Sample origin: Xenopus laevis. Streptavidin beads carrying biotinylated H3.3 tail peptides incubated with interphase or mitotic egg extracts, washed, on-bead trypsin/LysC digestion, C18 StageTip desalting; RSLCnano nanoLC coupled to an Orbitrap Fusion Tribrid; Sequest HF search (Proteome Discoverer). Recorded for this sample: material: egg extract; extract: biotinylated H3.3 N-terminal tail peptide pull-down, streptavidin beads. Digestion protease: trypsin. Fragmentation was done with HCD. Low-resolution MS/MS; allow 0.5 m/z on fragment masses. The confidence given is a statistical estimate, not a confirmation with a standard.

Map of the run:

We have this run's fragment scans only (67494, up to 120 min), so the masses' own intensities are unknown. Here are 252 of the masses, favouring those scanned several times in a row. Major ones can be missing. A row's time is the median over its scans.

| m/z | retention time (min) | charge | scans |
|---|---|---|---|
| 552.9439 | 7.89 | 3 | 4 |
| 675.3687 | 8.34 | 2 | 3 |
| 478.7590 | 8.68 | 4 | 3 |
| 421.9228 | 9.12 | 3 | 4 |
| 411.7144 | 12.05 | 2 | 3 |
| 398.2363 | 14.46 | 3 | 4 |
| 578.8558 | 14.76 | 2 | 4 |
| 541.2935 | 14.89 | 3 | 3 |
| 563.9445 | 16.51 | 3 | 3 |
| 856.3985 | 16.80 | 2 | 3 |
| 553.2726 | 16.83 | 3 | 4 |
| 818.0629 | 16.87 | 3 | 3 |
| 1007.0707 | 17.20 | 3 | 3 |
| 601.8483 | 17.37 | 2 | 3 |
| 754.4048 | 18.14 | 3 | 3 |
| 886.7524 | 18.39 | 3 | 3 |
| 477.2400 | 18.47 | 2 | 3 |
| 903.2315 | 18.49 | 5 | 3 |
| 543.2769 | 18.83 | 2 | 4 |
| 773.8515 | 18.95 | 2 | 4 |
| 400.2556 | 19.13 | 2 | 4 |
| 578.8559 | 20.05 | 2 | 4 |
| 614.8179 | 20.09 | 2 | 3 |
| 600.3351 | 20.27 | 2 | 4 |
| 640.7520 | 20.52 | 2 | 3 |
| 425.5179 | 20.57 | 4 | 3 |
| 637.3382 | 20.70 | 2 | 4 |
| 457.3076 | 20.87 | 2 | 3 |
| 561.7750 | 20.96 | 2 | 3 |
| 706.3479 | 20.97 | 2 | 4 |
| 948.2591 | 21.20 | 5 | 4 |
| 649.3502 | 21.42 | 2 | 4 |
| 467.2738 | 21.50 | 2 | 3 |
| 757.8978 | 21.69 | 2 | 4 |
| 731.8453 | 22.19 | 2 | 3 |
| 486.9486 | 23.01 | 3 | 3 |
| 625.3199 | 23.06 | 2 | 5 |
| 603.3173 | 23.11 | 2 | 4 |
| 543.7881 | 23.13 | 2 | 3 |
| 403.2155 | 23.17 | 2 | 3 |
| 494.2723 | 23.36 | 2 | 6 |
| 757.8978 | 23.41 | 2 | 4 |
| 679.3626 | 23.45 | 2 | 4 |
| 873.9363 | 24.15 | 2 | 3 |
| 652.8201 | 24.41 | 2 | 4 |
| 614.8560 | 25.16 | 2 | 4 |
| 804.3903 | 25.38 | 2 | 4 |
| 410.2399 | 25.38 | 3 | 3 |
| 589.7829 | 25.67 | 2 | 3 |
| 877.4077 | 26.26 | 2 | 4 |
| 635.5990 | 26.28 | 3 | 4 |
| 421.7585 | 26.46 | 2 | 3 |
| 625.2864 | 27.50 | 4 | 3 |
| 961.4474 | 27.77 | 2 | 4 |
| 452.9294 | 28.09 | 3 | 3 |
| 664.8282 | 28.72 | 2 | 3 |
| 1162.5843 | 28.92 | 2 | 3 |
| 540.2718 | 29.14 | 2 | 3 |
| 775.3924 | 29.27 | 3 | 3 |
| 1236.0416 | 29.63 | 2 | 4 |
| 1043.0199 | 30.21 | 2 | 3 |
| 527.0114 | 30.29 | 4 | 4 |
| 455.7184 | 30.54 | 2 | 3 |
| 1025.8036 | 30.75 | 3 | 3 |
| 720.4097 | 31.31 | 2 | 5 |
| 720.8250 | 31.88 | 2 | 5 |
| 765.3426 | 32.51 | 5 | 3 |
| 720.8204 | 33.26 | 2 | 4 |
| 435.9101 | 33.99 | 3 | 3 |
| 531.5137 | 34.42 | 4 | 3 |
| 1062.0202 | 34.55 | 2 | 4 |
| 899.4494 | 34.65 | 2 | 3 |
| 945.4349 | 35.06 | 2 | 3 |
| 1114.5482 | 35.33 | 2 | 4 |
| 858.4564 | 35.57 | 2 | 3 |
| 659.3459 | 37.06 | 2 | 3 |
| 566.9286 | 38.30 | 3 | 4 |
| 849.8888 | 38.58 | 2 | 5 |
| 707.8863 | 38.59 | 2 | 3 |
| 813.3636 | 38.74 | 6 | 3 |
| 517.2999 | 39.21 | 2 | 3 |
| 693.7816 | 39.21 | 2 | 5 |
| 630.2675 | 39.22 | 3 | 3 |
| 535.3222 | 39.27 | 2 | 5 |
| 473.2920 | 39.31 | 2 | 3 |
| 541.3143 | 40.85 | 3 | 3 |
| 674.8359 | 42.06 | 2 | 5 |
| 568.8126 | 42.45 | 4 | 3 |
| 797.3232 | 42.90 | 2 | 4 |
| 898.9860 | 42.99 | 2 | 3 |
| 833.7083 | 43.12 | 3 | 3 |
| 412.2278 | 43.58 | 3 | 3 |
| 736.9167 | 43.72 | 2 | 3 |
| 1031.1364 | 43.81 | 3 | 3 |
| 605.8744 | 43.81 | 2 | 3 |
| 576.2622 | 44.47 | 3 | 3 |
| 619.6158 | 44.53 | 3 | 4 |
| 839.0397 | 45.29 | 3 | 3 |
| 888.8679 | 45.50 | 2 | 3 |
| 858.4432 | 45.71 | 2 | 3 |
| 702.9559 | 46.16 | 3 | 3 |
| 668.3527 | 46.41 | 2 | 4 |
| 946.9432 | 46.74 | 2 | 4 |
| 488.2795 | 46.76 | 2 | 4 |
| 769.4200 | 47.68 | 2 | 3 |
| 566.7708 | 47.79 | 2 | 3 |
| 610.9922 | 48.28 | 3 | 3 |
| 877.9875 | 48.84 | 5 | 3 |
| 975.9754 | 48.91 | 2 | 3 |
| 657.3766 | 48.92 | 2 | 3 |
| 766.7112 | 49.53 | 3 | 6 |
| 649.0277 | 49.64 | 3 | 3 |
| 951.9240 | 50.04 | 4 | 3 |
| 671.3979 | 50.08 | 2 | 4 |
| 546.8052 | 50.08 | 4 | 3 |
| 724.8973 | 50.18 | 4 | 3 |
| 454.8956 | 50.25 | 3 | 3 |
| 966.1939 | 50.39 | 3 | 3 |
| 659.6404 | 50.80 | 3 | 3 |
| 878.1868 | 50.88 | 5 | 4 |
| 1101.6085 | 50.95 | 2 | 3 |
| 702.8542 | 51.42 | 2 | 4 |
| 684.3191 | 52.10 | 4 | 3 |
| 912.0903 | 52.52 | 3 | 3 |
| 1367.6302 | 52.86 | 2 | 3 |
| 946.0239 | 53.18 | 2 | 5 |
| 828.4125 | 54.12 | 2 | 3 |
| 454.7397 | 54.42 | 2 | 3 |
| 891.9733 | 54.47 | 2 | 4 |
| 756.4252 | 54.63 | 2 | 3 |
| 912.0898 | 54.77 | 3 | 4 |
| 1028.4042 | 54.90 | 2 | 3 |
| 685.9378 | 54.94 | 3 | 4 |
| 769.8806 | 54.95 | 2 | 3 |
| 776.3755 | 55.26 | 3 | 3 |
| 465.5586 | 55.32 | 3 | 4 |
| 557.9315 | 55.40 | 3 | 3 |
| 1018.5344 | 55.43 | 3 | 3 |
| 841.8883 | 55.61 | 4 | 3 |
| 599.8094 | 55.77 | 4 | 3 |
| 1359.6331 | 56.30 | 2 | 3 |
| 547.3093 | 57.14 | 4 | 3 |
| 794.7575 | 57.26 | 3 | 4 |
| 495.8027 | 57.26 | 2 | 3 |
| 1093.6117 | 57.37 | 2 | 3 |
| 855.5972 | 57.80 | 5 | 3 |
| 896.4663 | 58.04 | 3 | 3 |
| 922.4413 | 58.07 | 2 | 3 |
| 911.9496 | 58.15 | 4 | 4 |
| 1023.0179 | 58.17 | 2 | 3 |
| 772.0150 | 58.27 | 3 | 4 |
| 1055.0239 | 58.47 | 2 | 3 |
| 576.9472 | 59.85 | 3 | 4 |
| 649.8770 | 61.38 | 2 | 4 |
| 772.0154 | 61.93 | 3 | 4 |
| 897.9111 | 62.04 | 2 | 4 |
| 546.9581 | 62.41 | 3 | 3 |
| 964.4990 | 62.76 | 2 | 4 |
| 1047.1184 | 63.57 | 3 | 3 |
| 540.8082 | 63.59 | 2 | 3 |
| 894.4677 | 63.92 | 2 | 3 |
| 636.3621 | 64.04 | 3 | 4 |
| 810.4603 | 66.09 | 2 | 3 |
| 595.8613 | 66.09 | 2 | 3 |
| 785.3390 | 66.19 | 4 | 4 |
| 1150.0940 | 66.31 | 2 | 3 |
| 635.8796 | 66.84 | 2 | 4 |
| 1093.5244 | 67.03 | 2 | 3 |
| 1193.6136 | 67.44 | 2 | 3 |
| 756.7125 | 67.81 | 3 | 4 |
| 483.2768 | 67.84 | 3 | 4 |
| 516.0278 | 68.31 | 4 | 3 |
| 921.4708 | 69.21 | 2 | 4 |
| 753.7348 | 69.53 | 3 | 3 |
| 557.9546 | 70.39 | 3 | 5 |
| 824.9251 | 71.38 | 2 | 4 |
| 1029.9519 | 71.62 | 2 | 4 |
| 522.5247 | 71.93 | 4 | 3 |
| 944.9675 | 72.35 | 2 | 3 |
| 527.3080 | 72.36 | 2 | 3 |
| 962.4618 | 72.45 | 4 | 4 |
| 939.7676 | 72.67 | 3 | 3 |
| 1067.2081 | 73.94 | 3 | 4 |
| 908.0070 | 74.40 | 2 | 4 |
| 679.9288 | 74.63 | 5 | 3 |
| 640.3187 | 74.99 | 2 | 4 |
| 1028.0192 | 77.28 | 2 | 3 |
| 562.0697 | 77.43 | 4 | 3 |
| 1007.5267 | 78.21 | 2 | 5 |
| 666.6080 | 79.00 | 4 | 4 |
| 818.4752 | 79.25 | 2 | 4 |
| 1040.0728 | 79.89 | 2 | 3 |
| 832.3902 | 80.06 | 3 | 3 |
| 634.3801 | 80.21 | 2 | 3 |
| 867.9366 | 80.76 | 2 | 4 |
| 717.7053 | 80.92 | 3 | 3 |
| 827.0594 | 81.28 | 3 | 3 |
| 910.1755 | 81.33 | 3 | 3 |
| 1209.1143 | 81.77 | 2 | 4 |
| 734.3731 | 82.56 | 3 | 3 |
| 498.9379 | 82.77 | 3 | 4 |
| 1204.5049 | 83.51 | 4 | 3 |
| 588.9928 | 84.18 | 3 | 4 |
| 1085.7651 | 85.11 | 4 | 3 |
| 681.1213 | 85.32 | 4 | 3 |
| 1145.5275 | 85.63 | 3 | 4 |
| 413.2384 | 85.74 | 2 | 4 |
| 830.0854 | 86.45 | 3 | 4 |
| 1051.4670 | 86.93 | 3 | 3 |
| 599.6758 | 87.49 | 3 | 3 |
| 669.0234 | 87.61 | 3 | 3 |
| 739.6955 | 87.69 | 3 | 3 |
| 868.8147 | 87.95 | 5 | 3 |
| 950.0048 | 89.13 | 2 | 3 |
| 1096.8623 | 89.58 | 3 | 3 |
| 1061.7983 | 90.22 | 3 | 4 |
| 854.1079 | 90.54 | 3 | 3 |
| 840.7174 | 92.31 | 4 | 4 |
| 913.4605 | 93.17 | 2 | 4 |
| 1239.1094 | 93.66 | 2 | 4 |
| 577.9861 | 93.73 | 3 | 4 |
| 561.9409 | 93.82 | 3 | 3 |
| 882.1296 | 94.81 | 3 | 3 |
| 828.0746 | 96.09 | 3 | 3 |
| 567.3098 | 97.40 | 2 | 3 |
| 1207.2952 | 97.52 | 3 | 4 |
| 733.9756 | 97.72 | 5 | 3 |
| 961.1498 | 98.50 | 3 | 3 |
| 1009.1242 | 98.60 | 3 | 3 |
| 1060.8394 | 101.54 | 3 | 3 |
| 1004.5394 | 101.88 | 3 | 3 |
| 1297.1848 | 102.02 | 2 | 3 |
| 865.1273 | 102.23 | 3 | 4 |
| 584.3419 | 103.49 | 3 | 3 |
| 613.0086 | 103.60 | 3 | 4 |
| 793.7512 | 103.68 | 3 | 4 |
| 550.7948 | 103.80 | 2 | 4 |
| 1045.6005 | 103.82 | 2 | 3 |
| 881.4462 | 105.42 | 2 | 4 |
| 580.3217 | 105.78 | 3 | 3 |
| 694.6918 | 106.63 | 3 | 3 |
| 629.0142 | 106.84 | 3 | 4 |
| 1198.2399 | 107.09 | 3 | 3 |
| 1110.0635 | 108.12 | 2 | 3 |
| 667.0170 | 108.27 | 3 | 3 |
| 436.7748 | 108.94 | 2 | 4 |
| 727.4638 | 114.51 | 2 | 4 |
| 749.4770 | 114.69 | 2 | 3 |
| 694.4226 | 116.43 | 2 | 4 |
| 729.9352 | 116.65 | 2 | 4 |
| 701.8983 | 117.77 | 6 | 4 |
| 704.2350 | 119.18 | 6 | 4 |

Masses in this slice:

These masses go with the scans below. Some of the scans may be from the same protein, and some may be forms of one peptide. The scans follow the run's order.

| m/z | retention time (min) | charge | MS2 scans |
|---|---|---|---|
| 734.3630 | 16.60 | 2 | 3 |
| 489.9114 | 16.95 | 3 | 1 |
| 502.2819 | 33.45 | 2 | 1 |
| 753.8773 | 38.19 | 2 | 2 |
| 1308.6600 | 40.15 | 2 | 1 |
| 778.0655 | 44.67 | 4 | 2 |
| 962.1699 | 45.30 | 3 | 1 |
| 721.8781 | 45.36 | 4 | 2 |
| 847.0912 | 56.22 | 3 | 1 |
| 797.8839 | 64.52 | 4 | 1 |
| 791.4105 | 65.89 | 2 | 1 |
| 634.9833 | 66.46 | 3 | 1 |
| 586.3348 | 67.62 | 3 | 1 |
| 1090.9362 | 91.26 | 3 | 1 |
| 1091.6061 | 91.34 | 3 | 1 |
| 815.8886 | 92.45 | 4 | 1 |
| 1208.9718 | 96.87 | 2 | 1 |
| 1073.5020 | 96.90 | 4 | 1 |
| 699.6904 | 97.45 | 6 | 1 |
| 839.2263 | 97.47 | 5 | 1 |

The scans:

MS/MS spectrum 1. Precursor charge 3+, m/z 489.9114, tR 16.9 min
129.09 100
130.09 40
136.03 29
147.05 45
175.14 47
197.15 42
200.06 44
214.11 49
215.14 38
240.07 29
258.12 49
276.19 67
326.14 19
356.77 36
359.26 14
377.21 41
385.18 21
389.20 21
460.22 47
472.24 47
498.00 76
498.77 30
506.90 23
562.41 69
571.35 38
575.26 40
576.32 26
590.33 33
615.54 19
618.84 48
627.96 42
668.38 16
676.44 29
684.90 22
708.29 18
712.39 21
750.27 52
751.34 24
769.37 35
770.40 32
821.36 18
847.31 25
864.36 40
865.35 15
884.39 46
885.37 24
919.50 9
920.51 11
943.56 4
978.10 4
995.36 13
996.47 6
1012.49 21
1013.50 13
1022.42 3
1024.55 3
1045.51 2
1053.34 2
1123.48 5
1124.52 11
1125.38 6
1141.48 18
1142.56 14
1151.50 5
Proposed peptides:
1. VNLEQDGHDALTR - good
2. VNIEQDGHDALTR - speculative
Leucine and isoleucine cannot be told apart here.
Assignments (best match):
ion	m/z
y1	175.14
b2	214.11
y2	276.19
y6++	356.77
y7++	385.18
y3	389.20
y4	460.22
y9++	506.90
y10++	571.35
y5	575.26
y11++	627.96
y12++	684.90
y6	712.39
y7	769.37
y8	884.39
y8 iso1	885.37
y9	1012.49
y9 iso1	1013.50
y10-H2O	1123.48
y10-NH3	1124.52
y10-NH3 iso1	1125.38
y10	1141.48
y10 iso1	1142.56

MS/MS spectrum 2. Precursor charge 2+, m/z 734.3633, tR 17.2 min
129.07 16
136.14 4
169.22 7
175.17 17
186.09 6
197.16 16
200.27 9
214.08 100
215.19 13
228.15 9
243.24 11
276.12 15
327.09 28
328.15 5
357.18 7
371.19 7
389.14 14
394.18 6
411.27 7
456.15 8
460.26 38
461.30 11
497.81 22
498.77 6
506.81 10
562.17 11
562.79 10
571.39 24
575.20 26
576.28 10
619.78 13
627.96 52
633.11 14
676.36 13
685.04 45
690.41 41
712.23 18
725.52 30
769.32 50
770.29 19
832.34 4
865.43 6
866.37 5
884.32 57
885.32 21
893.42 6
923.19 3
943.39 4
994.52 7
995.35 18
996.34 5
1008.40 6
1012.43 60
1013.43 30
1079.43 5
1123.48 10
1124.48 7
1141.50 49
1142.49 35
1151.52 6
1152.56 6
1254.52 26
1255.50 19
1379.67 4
The same neutral mass as scan 1, at another charge and at about the same time. Shared peaks include that scan's y7, y8, y9, y9++, y10, y10++, y11++ and y12++.
Proposed peptides:
1. VNLEQDGHDALTR - good
2. VNIEQDGHDALTR - speculative
Leucine and isoleucine cannot be told apart here.
Assignments (best match):
ion	m/z
y1	175.17
a2	186.09
b2-NH3	197.16
b2	214.08
y2	276.12
b3	327.09
y3-H2O	371.19
y3	389.14
b4	456.15
y4	460.26
y4 iso1	461.30
y9-H2O++	497.81
y9++	506.81
y10-H2O++	562.17
y10++	571.39
y5	575.20
y5 iso1	576.28
y11++	627.96
y12++	685.04
y6	712.23
p-H2O++	725.52
y7	769.32
y7 iso1	770.29
a8	865.43
y8	884.32
y8 iso1	885.32
b8	893.42
y9-H2O	994.52
y9-NH3	995.35
y9-NH3 iso1	996.34
b9	1008.40
y9	1012.43
y9 iso1	1013.43
b10	1079.43
y10-H2O	1123.48
y10	1141.50
y10 iso1	1142.49
y11	1254.52
y11 iso1	1255.50

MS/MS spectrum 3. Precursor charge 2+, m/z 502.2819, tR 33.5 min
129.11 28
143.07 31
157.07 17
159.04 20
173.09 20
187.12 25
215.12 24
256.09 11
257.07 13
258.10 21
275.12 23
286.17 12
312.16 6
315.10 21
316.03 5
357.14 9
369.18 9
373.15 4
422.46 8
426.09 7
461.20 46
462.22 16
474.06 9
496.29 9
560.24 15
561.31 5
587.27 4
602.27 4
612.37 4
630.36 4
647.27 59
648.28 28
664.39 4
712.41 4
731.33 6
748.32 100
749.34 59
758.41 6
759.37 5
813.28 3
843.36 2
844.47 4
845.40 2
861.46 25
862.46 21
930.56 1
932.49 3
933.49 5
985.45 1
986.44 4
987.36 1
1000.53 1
Proposed peptides:
1. AAITSVWQK - firm
Assignments:
ion	m/z
y1-H2O	129.11
b2	143.07
imm. W	159.04
b3	256.09
y2-H2O	257.07
y2-NH3	258.10
y2	275.12
y5-H2O++	315.10
b4	357.14
b5-H2O	426.09
y3	461.20
y3 iso1	462.22
y4	560.24
y4 iso1	561.31
y5-NH3	630.36
y5	647.27
y5 iso1	648.28
y6-NH3	731.33
y6	748.32
y6 iso1	749.34
y7-H2O	843.36
y7-NH3	844.47
y7-NH3 iso1	845.40
y7	861.46
y8	932.49

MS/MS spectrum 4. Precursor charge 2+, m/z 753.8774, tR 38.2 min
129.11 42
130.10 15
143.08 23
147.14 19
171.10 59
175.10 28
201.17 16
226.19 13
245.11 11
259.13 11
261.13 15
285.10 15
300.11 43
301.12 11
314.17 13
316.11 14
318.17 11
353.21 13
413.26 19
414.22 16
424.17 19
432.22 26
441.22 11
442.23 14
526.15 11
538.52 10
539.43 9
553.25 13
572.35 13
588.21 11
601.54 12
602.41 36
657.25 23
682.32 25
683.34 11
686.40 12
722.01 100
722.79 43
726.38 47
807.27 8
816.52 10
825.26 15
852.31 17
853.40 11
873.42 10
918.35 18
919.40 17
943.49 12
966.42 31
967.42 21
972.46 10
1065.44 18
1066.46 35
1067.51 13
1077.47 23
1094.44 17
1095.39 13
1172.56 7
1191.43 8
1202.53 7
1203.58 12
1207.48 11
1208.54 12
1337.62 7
Proposed peptides:
1. VAELQNAVEEYNK - firm
Assignments:
ion	m/z
y1-H2O	129.11
a2	143.08
y1	147.14
b2	171.10
y2	261.13
b3	300.11
b4	413.26
y3	424.17
y4	553.25
y5	682.32
y5 iso1	683.34
b7	726.38
y7	852.31
y7 iso1	853.40
y8	966.42
y8 iso1	967.42
b10-H2O	1065.44
b10-NH3	1066.46
b10-NH3 iso1	1067.51
y9-NH3	1077.47
y9	1094.44
y9 iso1	1095.39
y10	1207.48

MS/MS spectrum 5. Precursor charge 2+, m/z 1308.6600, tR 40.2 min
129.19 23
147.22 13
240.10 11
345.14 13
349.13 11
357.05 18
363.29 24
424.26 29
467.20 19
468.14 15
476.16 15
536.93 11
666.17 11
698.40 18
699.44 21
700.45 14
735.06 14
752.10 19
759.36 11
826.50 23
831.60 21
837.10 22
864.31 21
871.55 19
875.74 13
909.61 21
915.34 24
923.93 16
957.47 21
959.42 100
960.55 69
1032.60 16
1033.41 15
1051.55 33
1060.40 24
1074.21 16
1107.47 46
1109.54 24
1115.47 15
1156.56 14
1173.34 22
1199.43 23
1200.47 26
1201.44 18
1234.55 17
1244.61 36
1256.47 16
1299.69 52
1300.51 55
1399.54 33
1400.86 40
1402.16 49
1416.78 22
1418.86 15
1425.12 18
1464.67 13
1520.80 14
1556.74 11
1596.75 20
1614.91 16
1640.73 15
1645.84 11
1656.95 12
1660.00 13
Proposed peptides:
1. KQVQTLESSNTPELTPEEQLSEK picked at isotope +1 - good
Assignments:
ion	m/z
y1	147.22
b2-NH3	240.10
y3-H2O	345.14
y3	363.29
b4-NH3	467.20
y4	476.16
b6	698.40
y8	959.42
y8 iso1	960.55
y9	1060.40
b10	1115.47
y10-NH3	1156.56
y10	1173.34
b11-NH3	1199.43
y12	1399.54
y14-H2O	1596.75
y14	1614.91
b15	1656.95

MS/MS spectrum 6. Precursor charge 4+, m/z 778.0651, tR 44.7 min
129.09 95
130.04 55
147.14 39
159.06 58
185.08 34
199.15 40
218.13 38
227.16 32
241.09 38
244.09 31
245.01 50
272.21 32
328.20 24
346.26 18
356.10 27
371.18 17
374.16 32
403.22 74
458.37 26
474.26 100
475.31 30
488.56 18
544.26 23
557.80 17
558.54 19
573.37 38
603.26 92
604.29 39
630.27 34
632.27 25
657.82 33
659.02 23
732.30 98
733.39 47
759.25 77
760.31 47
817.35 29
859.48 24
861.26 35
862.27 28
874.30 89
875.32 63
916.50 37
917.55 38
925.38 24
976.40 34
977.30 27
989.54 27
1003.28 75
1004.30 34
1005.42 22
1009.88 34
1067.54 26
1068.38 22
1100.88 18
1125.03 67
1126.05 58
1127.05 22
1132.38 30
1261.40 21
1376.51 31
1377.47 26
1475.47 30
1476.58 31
Proposed peptides:
1. DRWDGEDEEEDVKDNWDDEEEAGGAAK - firm
Assignments:
ion	m/z
y1-H2O	129.09
y1	147.14
imm. W	159.06
y2	218.13
a2	244.09
y4-H2O	328.20
y4	346.26
b6-H2O++	371.18
y5	403.22
y6	474.26
y6 iso1	475.31
y10++	488.56
b9-H2O++	557.80
y7	603.26
y7 iso1	604.29
b5	630.27
y8	732.30
y8 iso1	733.39
b6	759.25
b6 iso1	760.31
y9	861.26
b7	874.30
b7 iso1	875.32
y17++	925.38
y10	976.40
y10 iso1	977.30
y18++	989.54
b8	1003.28
b8 iso1	1004.30
b16++	1009.88
b17++	1067.54
b18++	1125.03
b9	1132.38
b10	1261.40
b11	1376.51
b11 iso1	1377.47
b12	1475.47
b12 iso1	1476.58

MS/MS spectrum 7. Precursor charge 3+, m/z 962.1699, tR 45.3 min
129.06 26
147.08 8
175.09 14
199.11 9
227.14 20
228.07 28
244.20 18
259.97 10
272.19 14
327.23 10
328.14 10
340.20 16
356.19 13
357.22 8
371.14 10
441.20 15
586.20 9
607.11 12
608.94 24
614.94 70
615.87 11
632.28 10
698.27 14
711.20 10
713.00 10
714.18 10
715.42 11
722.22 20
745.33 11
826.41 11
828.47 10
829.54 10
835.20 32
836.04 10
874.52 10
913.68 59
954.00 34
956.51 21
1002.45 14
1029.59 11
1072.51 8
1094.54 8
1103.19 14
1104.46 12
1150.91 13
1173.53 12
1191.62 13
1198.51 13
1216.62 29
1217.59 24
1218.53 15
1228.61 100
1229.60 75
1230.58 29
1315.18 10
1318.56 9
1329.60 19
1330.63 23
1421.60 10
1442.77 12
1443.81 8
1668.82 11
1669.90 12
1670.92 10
Proposed peptides:
1. KQVQTLESSNTPELTPEEQLSEKLR - firm
Assignments:
ion	m/z
b2++	129.06
y1	175.09
b3	356.19
b11++	608.94
y10++	614.94
y5	632.28
b6	698.27
b13-H2O++ or y12-H2O++	713.00
y12++ or b13++	722.22
y6	745.33
y14++	835.20
y8	1002.45
y18++	1029.59
y19++	1094.54
y20++	1150.91
b11-H2O	1198.51
b11	1216.62
b11 iso1	1217.59
y10	1228.61
y10 iso1	1229.60
y11	1329.60
y12 or b13	1442.77
y14	1668.82
y14 iso1	1669.90

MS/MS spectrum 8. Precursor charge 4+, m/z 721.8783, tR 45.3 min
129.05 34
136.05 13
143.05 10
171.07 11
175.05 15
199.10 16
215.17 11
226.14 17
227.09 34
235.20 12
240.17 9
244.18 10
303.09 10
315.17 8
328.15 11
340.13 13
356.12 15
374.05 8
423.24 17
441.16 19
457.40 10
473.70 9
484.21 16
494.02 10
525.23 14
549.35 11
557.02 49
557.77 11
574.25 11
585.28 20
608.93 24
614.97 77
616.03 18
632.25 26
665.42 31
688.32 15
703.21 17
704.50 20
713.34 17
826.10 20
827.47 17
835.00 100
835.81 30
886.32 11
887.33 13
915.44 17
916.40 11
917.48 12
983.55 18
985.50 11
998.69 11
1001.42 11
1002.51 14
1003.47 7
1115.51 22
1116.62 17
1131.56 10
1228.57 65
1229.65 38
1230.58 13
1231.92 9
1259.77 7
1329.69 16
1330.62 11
The same neutral mass as scan 7, at another charge and at about the same time. The peaks in common include scan 7's b11++, y1, y5, y8, y10, y10++, y11 and y14++.
Proposed peptides:
1. KQVQTLESSNTPELTPEEQLSEKLR - firm
Assignments:
ion	m/z
b2++	129.05
y1	175.05
b2-NH3	240.17
a3	328.15
b3	356.12
b4	484.21
y14+++	557.02
b5	585.28
b11++	608.93
y10++	614.97
y5	632.25
y11++	665.42
b7	827.47
y14++	835.00
b9-H2O	983.55
y8-NH3	985.50
b9	1001.42
y8	1002.51
y8 iso1	1003.47
b10	1115.51
b10 iso1	1116.62
y9	1131.56
y10	1228.57
y10 iso1	1229.65
y11	1329.69
y11 iso1	1330.62

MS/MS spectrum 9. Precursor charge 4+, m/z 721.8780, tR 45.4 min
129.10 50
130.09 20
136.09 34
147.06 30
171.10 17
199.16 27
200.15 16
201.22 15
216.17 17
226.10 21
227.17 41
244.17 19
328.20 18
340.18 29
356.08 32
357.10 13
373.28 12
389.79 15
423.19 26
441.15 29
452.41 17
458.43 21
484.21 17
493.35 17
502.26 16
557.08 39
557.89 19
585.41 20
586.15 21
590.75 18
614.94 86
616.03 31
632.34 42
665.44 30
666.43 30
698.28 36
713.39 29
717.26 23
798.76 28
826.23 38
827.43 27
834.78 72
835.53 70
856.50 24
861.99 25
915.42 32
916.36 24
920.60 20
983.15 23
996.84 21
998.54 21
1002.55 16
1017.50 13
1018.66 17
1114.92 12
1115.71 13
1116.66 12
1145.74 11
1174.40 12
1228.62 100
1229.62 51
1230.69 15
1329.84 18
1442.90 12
The same precursor as scan 8 and at about the same time. Shared peaks include that scan's b5, y5, y8, y10, y10++, y11++, y14++ and y14+++.
Proposed peptides:
1. KQVQTLESSNTPELTPEEQLSEKLR - firm
Assignments:
ion	m/z
b2++	129.10
a3	328.20
b3	356.08
y6++	373.28
b4	484.21
y14+++	557.08
b5	585.41
y15+++	590.75
y10++	614.94
y5	632.34
y11++	665.44
b6	698.28
y14++	834.78
y7-NH3	856.50
y8	1002.55
y10	1228.62
y10 iso1	1229.62
y12	1442.90

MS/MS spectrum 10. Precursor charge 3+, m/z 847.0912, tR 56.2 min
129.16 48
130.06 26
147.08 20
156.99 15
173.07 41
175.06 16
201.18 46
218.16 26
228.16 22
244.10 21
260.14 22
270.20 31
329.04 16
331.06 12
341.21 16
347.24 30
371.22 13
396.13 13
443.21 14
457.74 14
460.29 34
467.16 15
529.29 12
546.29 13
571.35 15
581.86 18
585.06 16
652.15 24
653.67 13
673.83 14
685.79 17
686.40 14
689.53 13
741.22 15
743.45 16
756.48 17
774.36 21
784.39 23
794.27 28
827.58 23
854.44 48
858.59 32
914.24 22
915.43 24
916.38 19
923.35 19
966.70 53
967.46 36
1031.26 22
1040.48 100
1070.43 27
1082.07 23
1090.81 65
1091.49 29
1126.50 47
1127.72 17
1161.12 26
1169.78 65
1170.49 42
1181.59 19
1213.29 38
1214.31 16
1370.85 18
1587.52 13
Proposed peptides:
1. LSSATFSEETDGDKGVSPQAALSLK picked at isotope +1 - firm
Assignments:
ion	m/z
y1-H2O	129.16
y1	147.08
a2	173.07
b2	201.18
y2 or a3	260.14
b3-H2O	270.20
b4-H2O	341.21
y3	347.24
y14+++ or y9++	457.74
y4 or b5	460.29
y14++	685.79
y15++	743.45
y16++	794.27
y8	827.58
y17++	858.59
y18++	923.35
y19++	966.70
y20-H2O++ or b21-H2O++	1031.26
y21++	1090.81
y22++	1126.50
y23++	1169.78
y24++	1213.29
y14	1370.85

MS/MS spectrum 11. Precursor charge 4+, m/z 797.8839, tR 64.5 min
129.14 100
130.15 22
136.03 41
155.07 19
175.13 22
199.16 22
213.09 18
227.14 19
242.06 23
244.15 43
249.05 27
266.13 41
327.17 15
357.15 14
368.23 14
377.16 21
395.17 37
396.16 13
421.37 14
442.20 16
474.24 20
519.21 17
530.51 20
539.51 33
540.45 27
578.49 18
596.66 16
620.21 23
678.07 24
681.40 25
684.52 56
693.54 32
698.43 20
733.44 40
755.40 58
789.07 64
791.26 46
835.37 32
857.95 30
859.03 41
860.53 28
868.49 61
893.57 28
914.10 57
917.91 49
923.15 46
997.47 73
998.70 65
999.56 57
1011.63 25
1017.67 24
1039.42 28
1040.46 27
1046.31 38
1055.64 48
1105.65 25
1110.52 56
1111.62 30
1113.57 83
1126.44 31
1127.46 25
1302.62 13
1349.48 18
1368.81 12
Proposed peptides:
1. HQEPETLKDLYNQDDNHLELGNFYVR picked at isotope +1 - good
Assignments:
ion	m/z
imm. Y	136.03
y1	175.13
b2-NH3	249.05
b2	266.13
b3-H2O	377.16
b3	395.17
b3 iso1	396.16
b4-H2O	474.24
b11++	678.07
y11++ or y5-NH3	681.40
b17+++	693.54
y5	698.43
y6	755.40
b7	835.37
y14++	860.53
y7	868.49
b15++	914.10
y15++ or b23+++	917.91
y8	997.47
y25+++	1017.67
b17++	1039.42
y17++	1055.64
y9	1110.52
y9 iso1	1111.62
b22++	1302.62

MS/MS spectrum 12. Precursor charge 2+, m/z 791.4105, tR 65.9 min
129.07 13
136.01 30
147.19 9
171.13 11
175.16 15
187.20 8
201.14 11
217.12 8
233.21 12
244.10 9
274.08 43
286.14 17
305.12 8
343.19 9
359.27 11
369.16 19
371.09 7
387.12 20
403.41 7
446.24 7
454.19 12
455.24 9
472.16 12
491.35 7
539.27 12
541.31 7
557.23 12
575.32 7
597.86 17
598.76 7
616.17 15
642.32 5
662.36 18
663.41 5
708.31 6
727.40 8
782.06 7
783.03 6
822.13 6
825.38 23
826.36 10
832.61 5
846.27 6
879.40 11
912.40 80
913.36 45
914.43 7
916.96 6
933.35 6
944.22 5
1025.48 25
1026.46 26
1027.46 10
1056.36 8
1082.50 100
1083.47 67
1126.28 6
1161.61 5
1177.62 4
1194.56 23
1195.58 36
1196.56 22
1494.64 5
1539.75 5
Proposed peptides:
1. LGDTLGISYSEIASR - firm
Assignments:
ion	m/z
imm. Y	136.01
b2	171.13
y1	175.16
y2-H2O	244.10
b3	286.14
a4	359.27
b4-H2O	369.16
b4	387.12
y4	446.24
a5	472.16
b6-H2O	539.27
b6	557.23
y5	575.32
a7	642.32
y6	662.36
y6 iso1	663.41
y7	825.38
y7 iso1	826.36
y8	912.40
y8 iso1	913.36
y9	1025.48
y10	1082.50
y10 iso1	1083.47
y11-H2O	1177.62
y11	1195.58
y11 iso1	1196.56

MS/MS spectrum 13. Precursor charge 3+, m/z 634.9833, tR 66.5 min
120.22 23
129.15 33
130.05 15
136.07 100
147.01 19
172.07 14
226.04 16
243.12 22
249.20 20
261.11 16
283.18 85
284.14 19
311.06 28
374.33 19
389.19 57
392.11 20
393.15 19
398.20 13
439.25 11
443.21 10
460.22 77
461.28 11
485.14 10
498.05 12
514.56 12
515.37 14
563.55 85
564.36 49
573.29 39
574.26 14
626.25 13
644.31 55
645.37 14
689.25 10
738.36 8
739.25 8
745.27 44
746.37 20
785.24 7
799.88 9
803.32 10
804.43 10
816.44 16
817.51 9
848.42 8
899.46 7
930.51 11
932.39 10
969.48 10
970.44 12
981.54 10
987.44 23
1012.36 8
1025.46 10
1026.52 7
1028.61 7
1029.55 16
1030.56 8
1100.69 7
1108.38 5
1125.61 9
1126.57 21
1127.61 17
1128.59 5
Proposed peptides:
1. YFSSFGNLGNATAIAGNAK - firm
Assignments:
ion	m/z
imm. Y	136.07
y1	147.01
a2	283.18
b2	311.06
y4	389.19
b3	398.20
y5-NH3	443.21
y5	460.22
y5 iso1	461.28
b4	485.14
y6	573.29
y6 iso1	574.26
y7-H2O	626.25
y7	644.31
y7 iso1	645.37
b6	689.25
y8	745.27
y8 iso1	746.37
b7-H2O	785.24
b7	803.32
y9	816.44
y9 iso1	817.51
b8-NH3	899.46
y10	930.51
y11-H2O	969.48
y11-NH3	970.44
y11	987.44
y12	1100.69

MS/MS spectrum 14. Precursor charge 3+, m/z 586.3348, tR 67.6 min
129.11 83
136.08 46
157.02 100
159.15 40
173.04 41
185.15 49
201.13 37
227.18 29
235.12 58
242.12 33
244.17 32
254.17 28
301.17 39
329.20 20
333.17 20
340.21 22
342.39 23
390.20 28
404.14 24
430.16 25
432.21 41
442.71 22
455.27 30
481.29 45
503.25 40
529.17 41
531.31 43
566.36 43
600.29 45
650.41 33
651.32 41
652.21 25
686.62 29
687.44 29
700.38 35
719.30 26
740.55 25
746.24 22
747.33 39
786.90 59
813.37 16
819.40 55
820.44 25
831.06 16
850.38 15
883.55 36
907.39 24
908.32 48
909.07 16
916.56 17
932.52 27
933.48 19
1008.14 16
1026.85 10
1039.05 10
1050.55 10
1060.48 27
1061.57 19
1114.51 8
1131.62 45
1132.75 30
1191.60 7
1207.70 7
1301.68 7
Proposed peptides:
1. ALSLAGIAQISNDISRK - firm
Assignments:
ion	m/z
y1-H2O	129.11
a2	157.02
b2	185.15
a3	244.17
b3-H2O	254.17
b8-H2O++	340.21
y3	390.20
b9-H2O++	404.14
y4	503.25
y10++	566.36
y12++	651.32
y15++	786.90
y7	819.40
y7 iso1	820.44
y8	932.52
y8 iso1	933.48
y9	1060.48
y9 iso1	1061.57
y10	1131.62
y10 iso1	1132.75
y12	1301.68

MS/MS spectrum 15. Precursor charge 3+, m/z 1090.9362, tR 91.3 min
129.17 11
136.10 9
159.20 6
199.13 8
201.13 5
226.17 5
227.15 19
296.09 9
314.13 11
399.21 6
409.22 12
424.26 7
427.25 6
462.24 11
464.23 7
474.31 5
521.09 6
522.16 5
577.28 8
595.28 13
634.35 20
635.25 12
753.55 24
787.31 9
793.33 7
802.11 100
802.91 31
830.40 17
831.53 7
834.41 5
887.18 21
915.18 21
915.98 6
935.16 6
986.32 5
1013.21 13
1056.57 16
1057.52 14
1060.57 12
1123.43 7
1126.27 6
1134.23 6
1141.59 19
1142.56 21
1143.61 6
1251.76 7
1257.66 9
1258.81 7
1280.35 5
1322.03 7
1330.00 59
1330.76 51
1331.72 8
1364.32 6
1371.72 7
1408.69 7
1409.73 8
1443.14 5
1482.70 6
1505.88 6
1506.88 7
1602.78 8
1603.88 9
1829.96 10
Proposed peptides:
1. SVPESLPPVNLLPVPEPPPAVPEKPTEEIAK - good
Assignments:
ion	m/z
y1-H2O	129.17
a2	159.20
y2-NH3	201.13
y3-NH3	314.13
b6-H2O	595.28
y14++	753.55
y7	787.31
y15++	802.11
y25+++	887.18
y17++	915.18
y19++	1013.21
b21-H2O++ or y30-NH3+++	1056.57
y20-H2O++	1060.57
y21++	1126.27
y10	1141.59
y25++	1330.00
y13	1408.69
y14	1505.88
y14 iso1	1506.88
y15	1602.78
y15 iso1	1603.88

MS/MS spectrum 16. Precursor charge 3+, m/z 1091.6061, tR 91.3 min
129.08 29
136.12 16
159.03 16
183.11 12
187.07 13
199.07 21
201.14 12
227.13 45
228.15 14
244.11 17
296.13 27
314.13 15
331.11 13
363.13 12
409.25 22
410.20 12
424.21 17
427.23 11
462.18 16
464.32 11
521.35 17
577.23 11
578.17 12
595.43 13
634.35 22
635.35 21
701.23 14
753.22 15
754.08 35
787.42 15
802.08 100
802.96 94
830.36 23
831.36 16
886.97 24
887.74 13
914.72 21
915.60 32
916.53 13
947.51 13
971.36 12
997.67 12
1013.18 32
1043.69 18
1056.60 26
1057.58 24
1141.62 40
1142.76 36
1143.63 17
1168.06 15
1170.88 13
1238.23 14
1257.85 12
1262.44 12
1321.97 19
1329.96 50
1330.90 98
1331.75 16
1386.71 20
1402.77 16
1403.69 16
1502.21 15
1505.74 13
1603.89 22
Proposed peptides:
1. SVPESLPPVNLLPVPEPPPAVPEKPTEEIAK picked at isotope +2 - good
Assignments:
ion	m/z
y1-H2O	129.08
a2	159.03
b2	187.07
y2-NH3	201.14
y3-NH3	314.13
y3	331.11
y16+++	578.17
b6-H2O	595.43
y7	787.42
y15++	802.08
y25+++	886.97
y8	915.60
y8 iso1	916.53
y19++	1013.18
y10	1141.62
y10 iso1	1142.76
y25++	1329.96
y26++	1386.71
y14	1505.74

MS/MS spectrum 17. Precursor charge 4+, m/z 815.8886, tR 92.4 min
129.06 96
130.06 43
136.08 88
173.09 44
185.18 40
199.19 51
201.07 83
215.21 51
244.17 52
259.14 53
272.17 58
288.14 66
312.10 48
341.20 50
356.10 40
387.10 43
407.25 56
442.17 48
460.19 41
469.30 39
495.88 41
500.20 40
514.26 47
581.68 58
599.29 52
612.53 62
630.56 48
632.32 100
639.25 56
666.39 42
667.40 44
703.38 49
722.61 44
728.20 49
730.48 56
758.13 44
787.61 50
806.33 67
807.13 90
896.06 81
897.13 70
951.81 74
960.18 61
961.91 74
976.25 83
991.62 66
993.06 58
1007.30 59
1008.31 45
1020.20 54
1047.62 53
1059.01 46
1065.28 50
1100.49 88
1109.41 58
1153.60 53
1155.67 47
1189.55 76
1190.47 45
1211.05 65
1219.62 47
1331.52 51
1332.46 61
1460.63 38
Proposed peptides:
1. EIKDQNLLSEAVENCIEAAGYEHAPEMQK picked at isotope +1 - firm
Assignments:
ion	m/z
y1-H2O	129.06
imm. Y	136.08
a2	215.21
y5	632.32
y6	703.38
b6	728.20
y14++	787.61
y16++	896.06
y21++	1153.60
y10	1189.55
y10 iso1	1190.47
b22++	1211.05
y12	1331.52
y13	1460.63

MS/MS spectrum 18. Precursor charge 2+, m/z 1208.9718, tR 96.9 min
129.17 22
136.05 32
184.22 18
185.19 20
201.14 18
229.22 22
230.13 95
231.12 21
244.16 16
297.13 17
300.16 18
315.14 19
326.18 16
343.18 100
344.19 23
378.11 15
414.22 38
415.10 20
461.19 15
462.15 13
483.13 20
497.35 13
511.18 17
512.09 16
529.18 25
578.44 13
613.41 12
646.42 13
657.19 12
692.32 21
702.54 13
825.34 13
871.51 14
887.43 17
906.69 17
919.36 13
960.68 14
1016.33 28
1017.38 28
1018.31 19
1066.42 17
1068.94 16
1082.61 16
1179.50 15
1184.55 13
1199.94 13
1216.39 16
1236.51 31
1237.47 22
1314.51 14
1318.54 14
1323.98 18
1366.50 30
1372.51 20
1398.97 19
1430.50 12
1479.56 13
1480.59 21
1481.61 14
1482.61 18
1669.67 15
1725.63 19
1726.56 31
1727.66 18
Proposed peptides:
1. NDLADYGGMDEGYGREFDDFM - firm
Assignments:
ion	m/z
imm. Y	136.05
b2	230.13
y2	297.13
a3	315.14
b3-NH3	326.18
b3	343.18
b4	414.22
b5-H2O	511.18
b5	529.18
y5-NH3	657.19
b6	692.32
b9-H2O	919.36
y8	1016.33
y9	1179.50
p-H2O++	1199.94
y10	1236.51
y10 iso1	1237.47
y12	1480.59
y12 iso1	1481.61
y15	1725.63

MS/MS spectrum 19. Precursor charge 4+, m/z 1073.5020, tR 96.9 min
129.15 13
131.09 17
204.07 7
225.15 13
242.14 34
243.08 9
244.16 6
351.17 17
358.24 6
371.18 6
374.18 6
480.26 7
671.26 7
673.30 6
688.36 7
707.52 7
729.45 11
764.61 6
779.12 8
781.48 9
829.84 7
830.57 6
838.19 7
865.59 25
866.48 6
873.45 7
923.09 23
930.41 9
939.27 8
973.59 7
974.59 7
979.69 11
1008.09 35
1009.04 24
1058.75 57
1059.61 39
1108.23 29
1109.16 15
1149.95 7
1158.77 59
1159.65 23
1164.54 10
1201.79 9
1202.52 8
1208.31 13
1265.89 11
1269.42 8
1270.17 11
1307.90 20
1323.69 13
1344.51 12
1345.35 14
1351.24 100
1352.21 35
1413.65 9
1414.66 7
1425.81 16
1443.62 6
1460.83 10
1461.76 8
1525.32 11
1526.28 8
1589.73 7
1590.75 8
Proposed peptides:
1. LQEDSDLELAKEAFGDDVTVTGIDAMNPSTREDFTEFGK - firm
Assignments:
ion	m/z
y1-H2O	129.15
y2	204.07
b2-NH3	225.15
b2	242.14
y3	351.17
b3	371.18
y4	480.26
b6-NH3	671.26
b6	688.36
y12++	707.52
y13++	764.61
y14++	829.84
y15++	865.59
y16++	923.09
b8	930.41
b17++	939.27
y17++ or b18-H2O++	979.69
y18++	1008.09
y19++	1058.75
y20++	1108.23
y21++	1158.77
y32+++	1164.54
y22++	1208.31
y23++	1265.89
y35+++	1269.42
y12	1413.65
y12 iso1	1414.66
y27++	1460.83
y28++	1525.32
b14	1589.73
b14 iso1	1590.75

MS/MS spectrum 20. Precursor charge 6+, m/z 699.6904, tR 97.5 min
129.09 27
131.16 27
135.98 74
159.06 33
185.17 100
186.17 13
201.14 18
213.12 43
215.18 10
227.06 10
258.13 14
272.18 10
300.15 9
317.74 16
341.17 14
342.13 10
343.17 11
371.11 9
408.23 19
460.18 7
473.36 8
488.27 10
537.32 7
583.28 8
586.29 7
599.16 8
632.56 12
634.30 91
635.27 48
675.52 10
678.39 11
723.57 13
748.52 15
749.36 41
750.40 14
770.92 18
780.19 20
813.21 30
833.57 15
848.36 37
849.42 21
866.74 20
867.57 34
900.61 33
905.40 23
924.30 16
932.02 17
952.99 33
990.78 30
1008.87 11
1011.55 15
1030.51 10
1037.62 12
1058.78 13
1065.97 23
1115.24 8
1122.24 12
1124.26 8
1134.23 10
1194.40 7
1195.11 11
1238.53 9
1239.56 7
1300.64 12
Proposed peptides:
1. VLSAVGDAIDHLDNVKGSLHDLSELHAFNLYVDPENFK picked at isotope +1 - good
Assignments:
ion	m/z
y1-H2O	129.09
imm. Y	135.98
a2	185.17
b2	213.12
a3	272.18
b3	300.15
y5++	317.74
a4	343.17
b4	371.11
y3	408.23
y4	537.32
y5	634.30
y5 iso1	635.27
y6	749.36
y6 iso1	750.40
y7	848.36
y7 iso1	849.42
b25+++	867.57
b19++	952.99
y8	1011.55
y10	1238.53
y10 iso1	1239.56
b25++ or b36+++	1300.64

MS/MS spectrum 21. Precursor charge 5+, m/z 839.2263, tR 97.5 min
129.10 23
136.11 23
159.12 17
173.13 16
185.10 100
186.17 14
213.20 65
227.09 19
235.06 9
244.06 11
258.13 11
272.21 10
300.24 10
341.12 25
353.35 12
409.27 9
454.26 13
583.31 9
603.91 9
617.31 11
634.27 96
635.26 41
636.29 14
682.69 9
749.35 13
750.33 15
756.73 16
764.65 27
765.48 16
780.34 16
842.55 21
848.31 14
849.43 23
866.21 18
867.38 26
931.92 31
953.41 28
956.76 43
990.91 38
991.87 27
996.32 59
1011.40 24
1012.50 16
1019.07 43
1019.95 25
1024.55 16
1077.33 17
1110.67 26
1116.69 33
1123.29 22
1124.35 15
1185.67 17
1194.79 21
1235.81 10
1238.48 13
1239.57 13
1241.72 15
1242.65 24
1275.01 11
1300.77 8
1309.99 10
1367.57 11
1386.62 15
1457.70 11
Proposed peptides:
1. VLSAVGDAIDHLDNVKGSLHDLSELHAFNLYVDPENFK - good
Assignments:
ion	m/z
y1-H2O	129.10
imm. Y	136.11
a2	185.10
b2	213.20
a3	272.21
b3	300.24
y5-NH3	617.31
y5	634.27
y5 iso1	635.26
y6	749.35
y7	848.31
y22+++	849.43
b25+++	867.38
y8	1011.40
y8 iso1	1012.50
y10	1238.48
y33+++	1241.72
y11-H2O	1367.57
y24++	1386.62

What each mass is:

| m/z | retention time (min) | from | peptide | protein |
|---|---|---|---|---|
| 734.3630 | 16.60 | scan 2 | VNLEQDGHDALTR | Hemoglobin subunit beta-2-like (A0A1L8EQ32) (or a close relative) |
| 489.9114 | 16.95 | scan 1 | VNLEQDGHDALTR | Hemoglobin subunit beta-2-like (A0A1L8EQ32) (or a close relative) |
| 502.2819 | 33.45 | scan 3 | AAITSVWQK | Hemoglobin subunit beta-2-like (A0A1L8EQ32) (or a close relative) |
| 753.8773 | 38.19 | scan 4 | VAELQNAVEEYNK | vps16.S |
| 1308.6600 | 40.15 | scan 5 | KQVQTLESSNTPELTPEEQLSEK picked at isotope +1 | eif3j.L |
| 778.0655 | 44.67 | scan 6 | DRWDGEDEEEDVKDNWDDEEEAGGAAK | eif3j.L |
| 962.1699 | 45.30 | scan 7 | KQVQTLESSNTPELTPEEQLSEKLR | eif3j.L |
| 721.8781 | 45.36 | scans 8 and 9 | KQVQTLESSNTPELTPEEQLSEKLR | eif3j.L |
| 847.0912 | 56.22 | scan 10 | LSSATFSEETDGDKGVSPQAALSLK picked at isotope +1 | SWIM-type domain-containing protein (A0A974CGI5) |
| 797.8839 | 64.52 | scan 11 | HQEPETLKDLYNQDDNHLELGNFYVR picked at isotope +1 | vps16.S |
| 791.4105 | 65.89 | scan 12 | LGDTLGISYSEIASR | vps16.S |
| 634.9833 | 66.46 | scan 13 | YFSSFGNLGNATAIAGNAK | Hemoglobin subunit beta-2-like (A0A1L8EQ32) (or a close relative) |
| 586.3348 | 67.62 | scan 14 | ALSLAGIAQISNDISRK | SWIM-type domain-containing protein (A0A974CGI5) |
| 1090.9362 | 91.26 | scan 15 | SVPESLPPVNLLPVPEPPPAVPEKPTEEIAK | SWIM-type domain-containing protein (A0A974CGI5) |
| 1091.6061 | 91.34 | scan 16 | SVPESLPPVNLLPVPEPPPAVPEKPTEEIAK picked at isotope +2 | SWIM-type domain-containing protein (A0A974CGI5) |
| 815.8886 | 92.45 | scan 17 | EIKDQNLLSEAVENCIEAAGYEHAPEMQK picked at isotope +1 | vps16.S |
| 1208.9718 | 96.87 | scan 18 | NDLADYGGMDEGYGREFDDFM | eif3j.L |
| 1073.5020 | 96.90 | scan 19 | LQEDSDLELAKEAFGDDVTVTGIDAMNPSTREDFTEFGK | eif3j.L |
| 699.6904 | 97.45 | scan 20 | VLSAVGDAIDHLDNVKGSLHDLSELHAFNLYVDPENFK picked at isotope +1 | Hemoglobin subunit beta-2-like (A0A1L8EQ32) (or a close relative) |
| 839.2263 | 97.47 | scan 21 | VLSAVGDAIDHLDNVKGSLHDLSELHAFNLYVDPENFK | Hemoglobin subunit beta-2-like (A0A1L8EQ32) (or a close relative) |

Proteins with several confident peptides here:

- Scans 1, 2, 3, 13, 20 and 21: 4 peptides of Hemoglobin subunit beta-2-like (LOC108703093, A0A1L8EQ32). These scans cover residues 10-31, 42-60 and 68-105 of its 147 residues.
- Scans 4, 11, 12 and 17: 4 peptides of Vacuolar protein sorting-associated protein 16 homolog (vps16.S, A0A1L8HBP7). These scans cover residues 366-394, 508-522, 607-632 and 645-657 of its 836 residues.
- Scans 5, 6, 7, 8, 9, 18 and 19: 5 peptides of Eukaryotic translation initiation factor 3 subunit J (eif3j.L, A0A8J0URN2). These scans cover residues 31-57, 94-118, 122-160 and 238-258 of its 258 residues.
- Scans 10, 14, 15 and 16: 3 peptides of SWIM-type domain-containing protein (XELAEV_18035874mg, A0A974CGI5). These scans cover residues 12-28, 307-337 and 820-844 of its 3144 residues.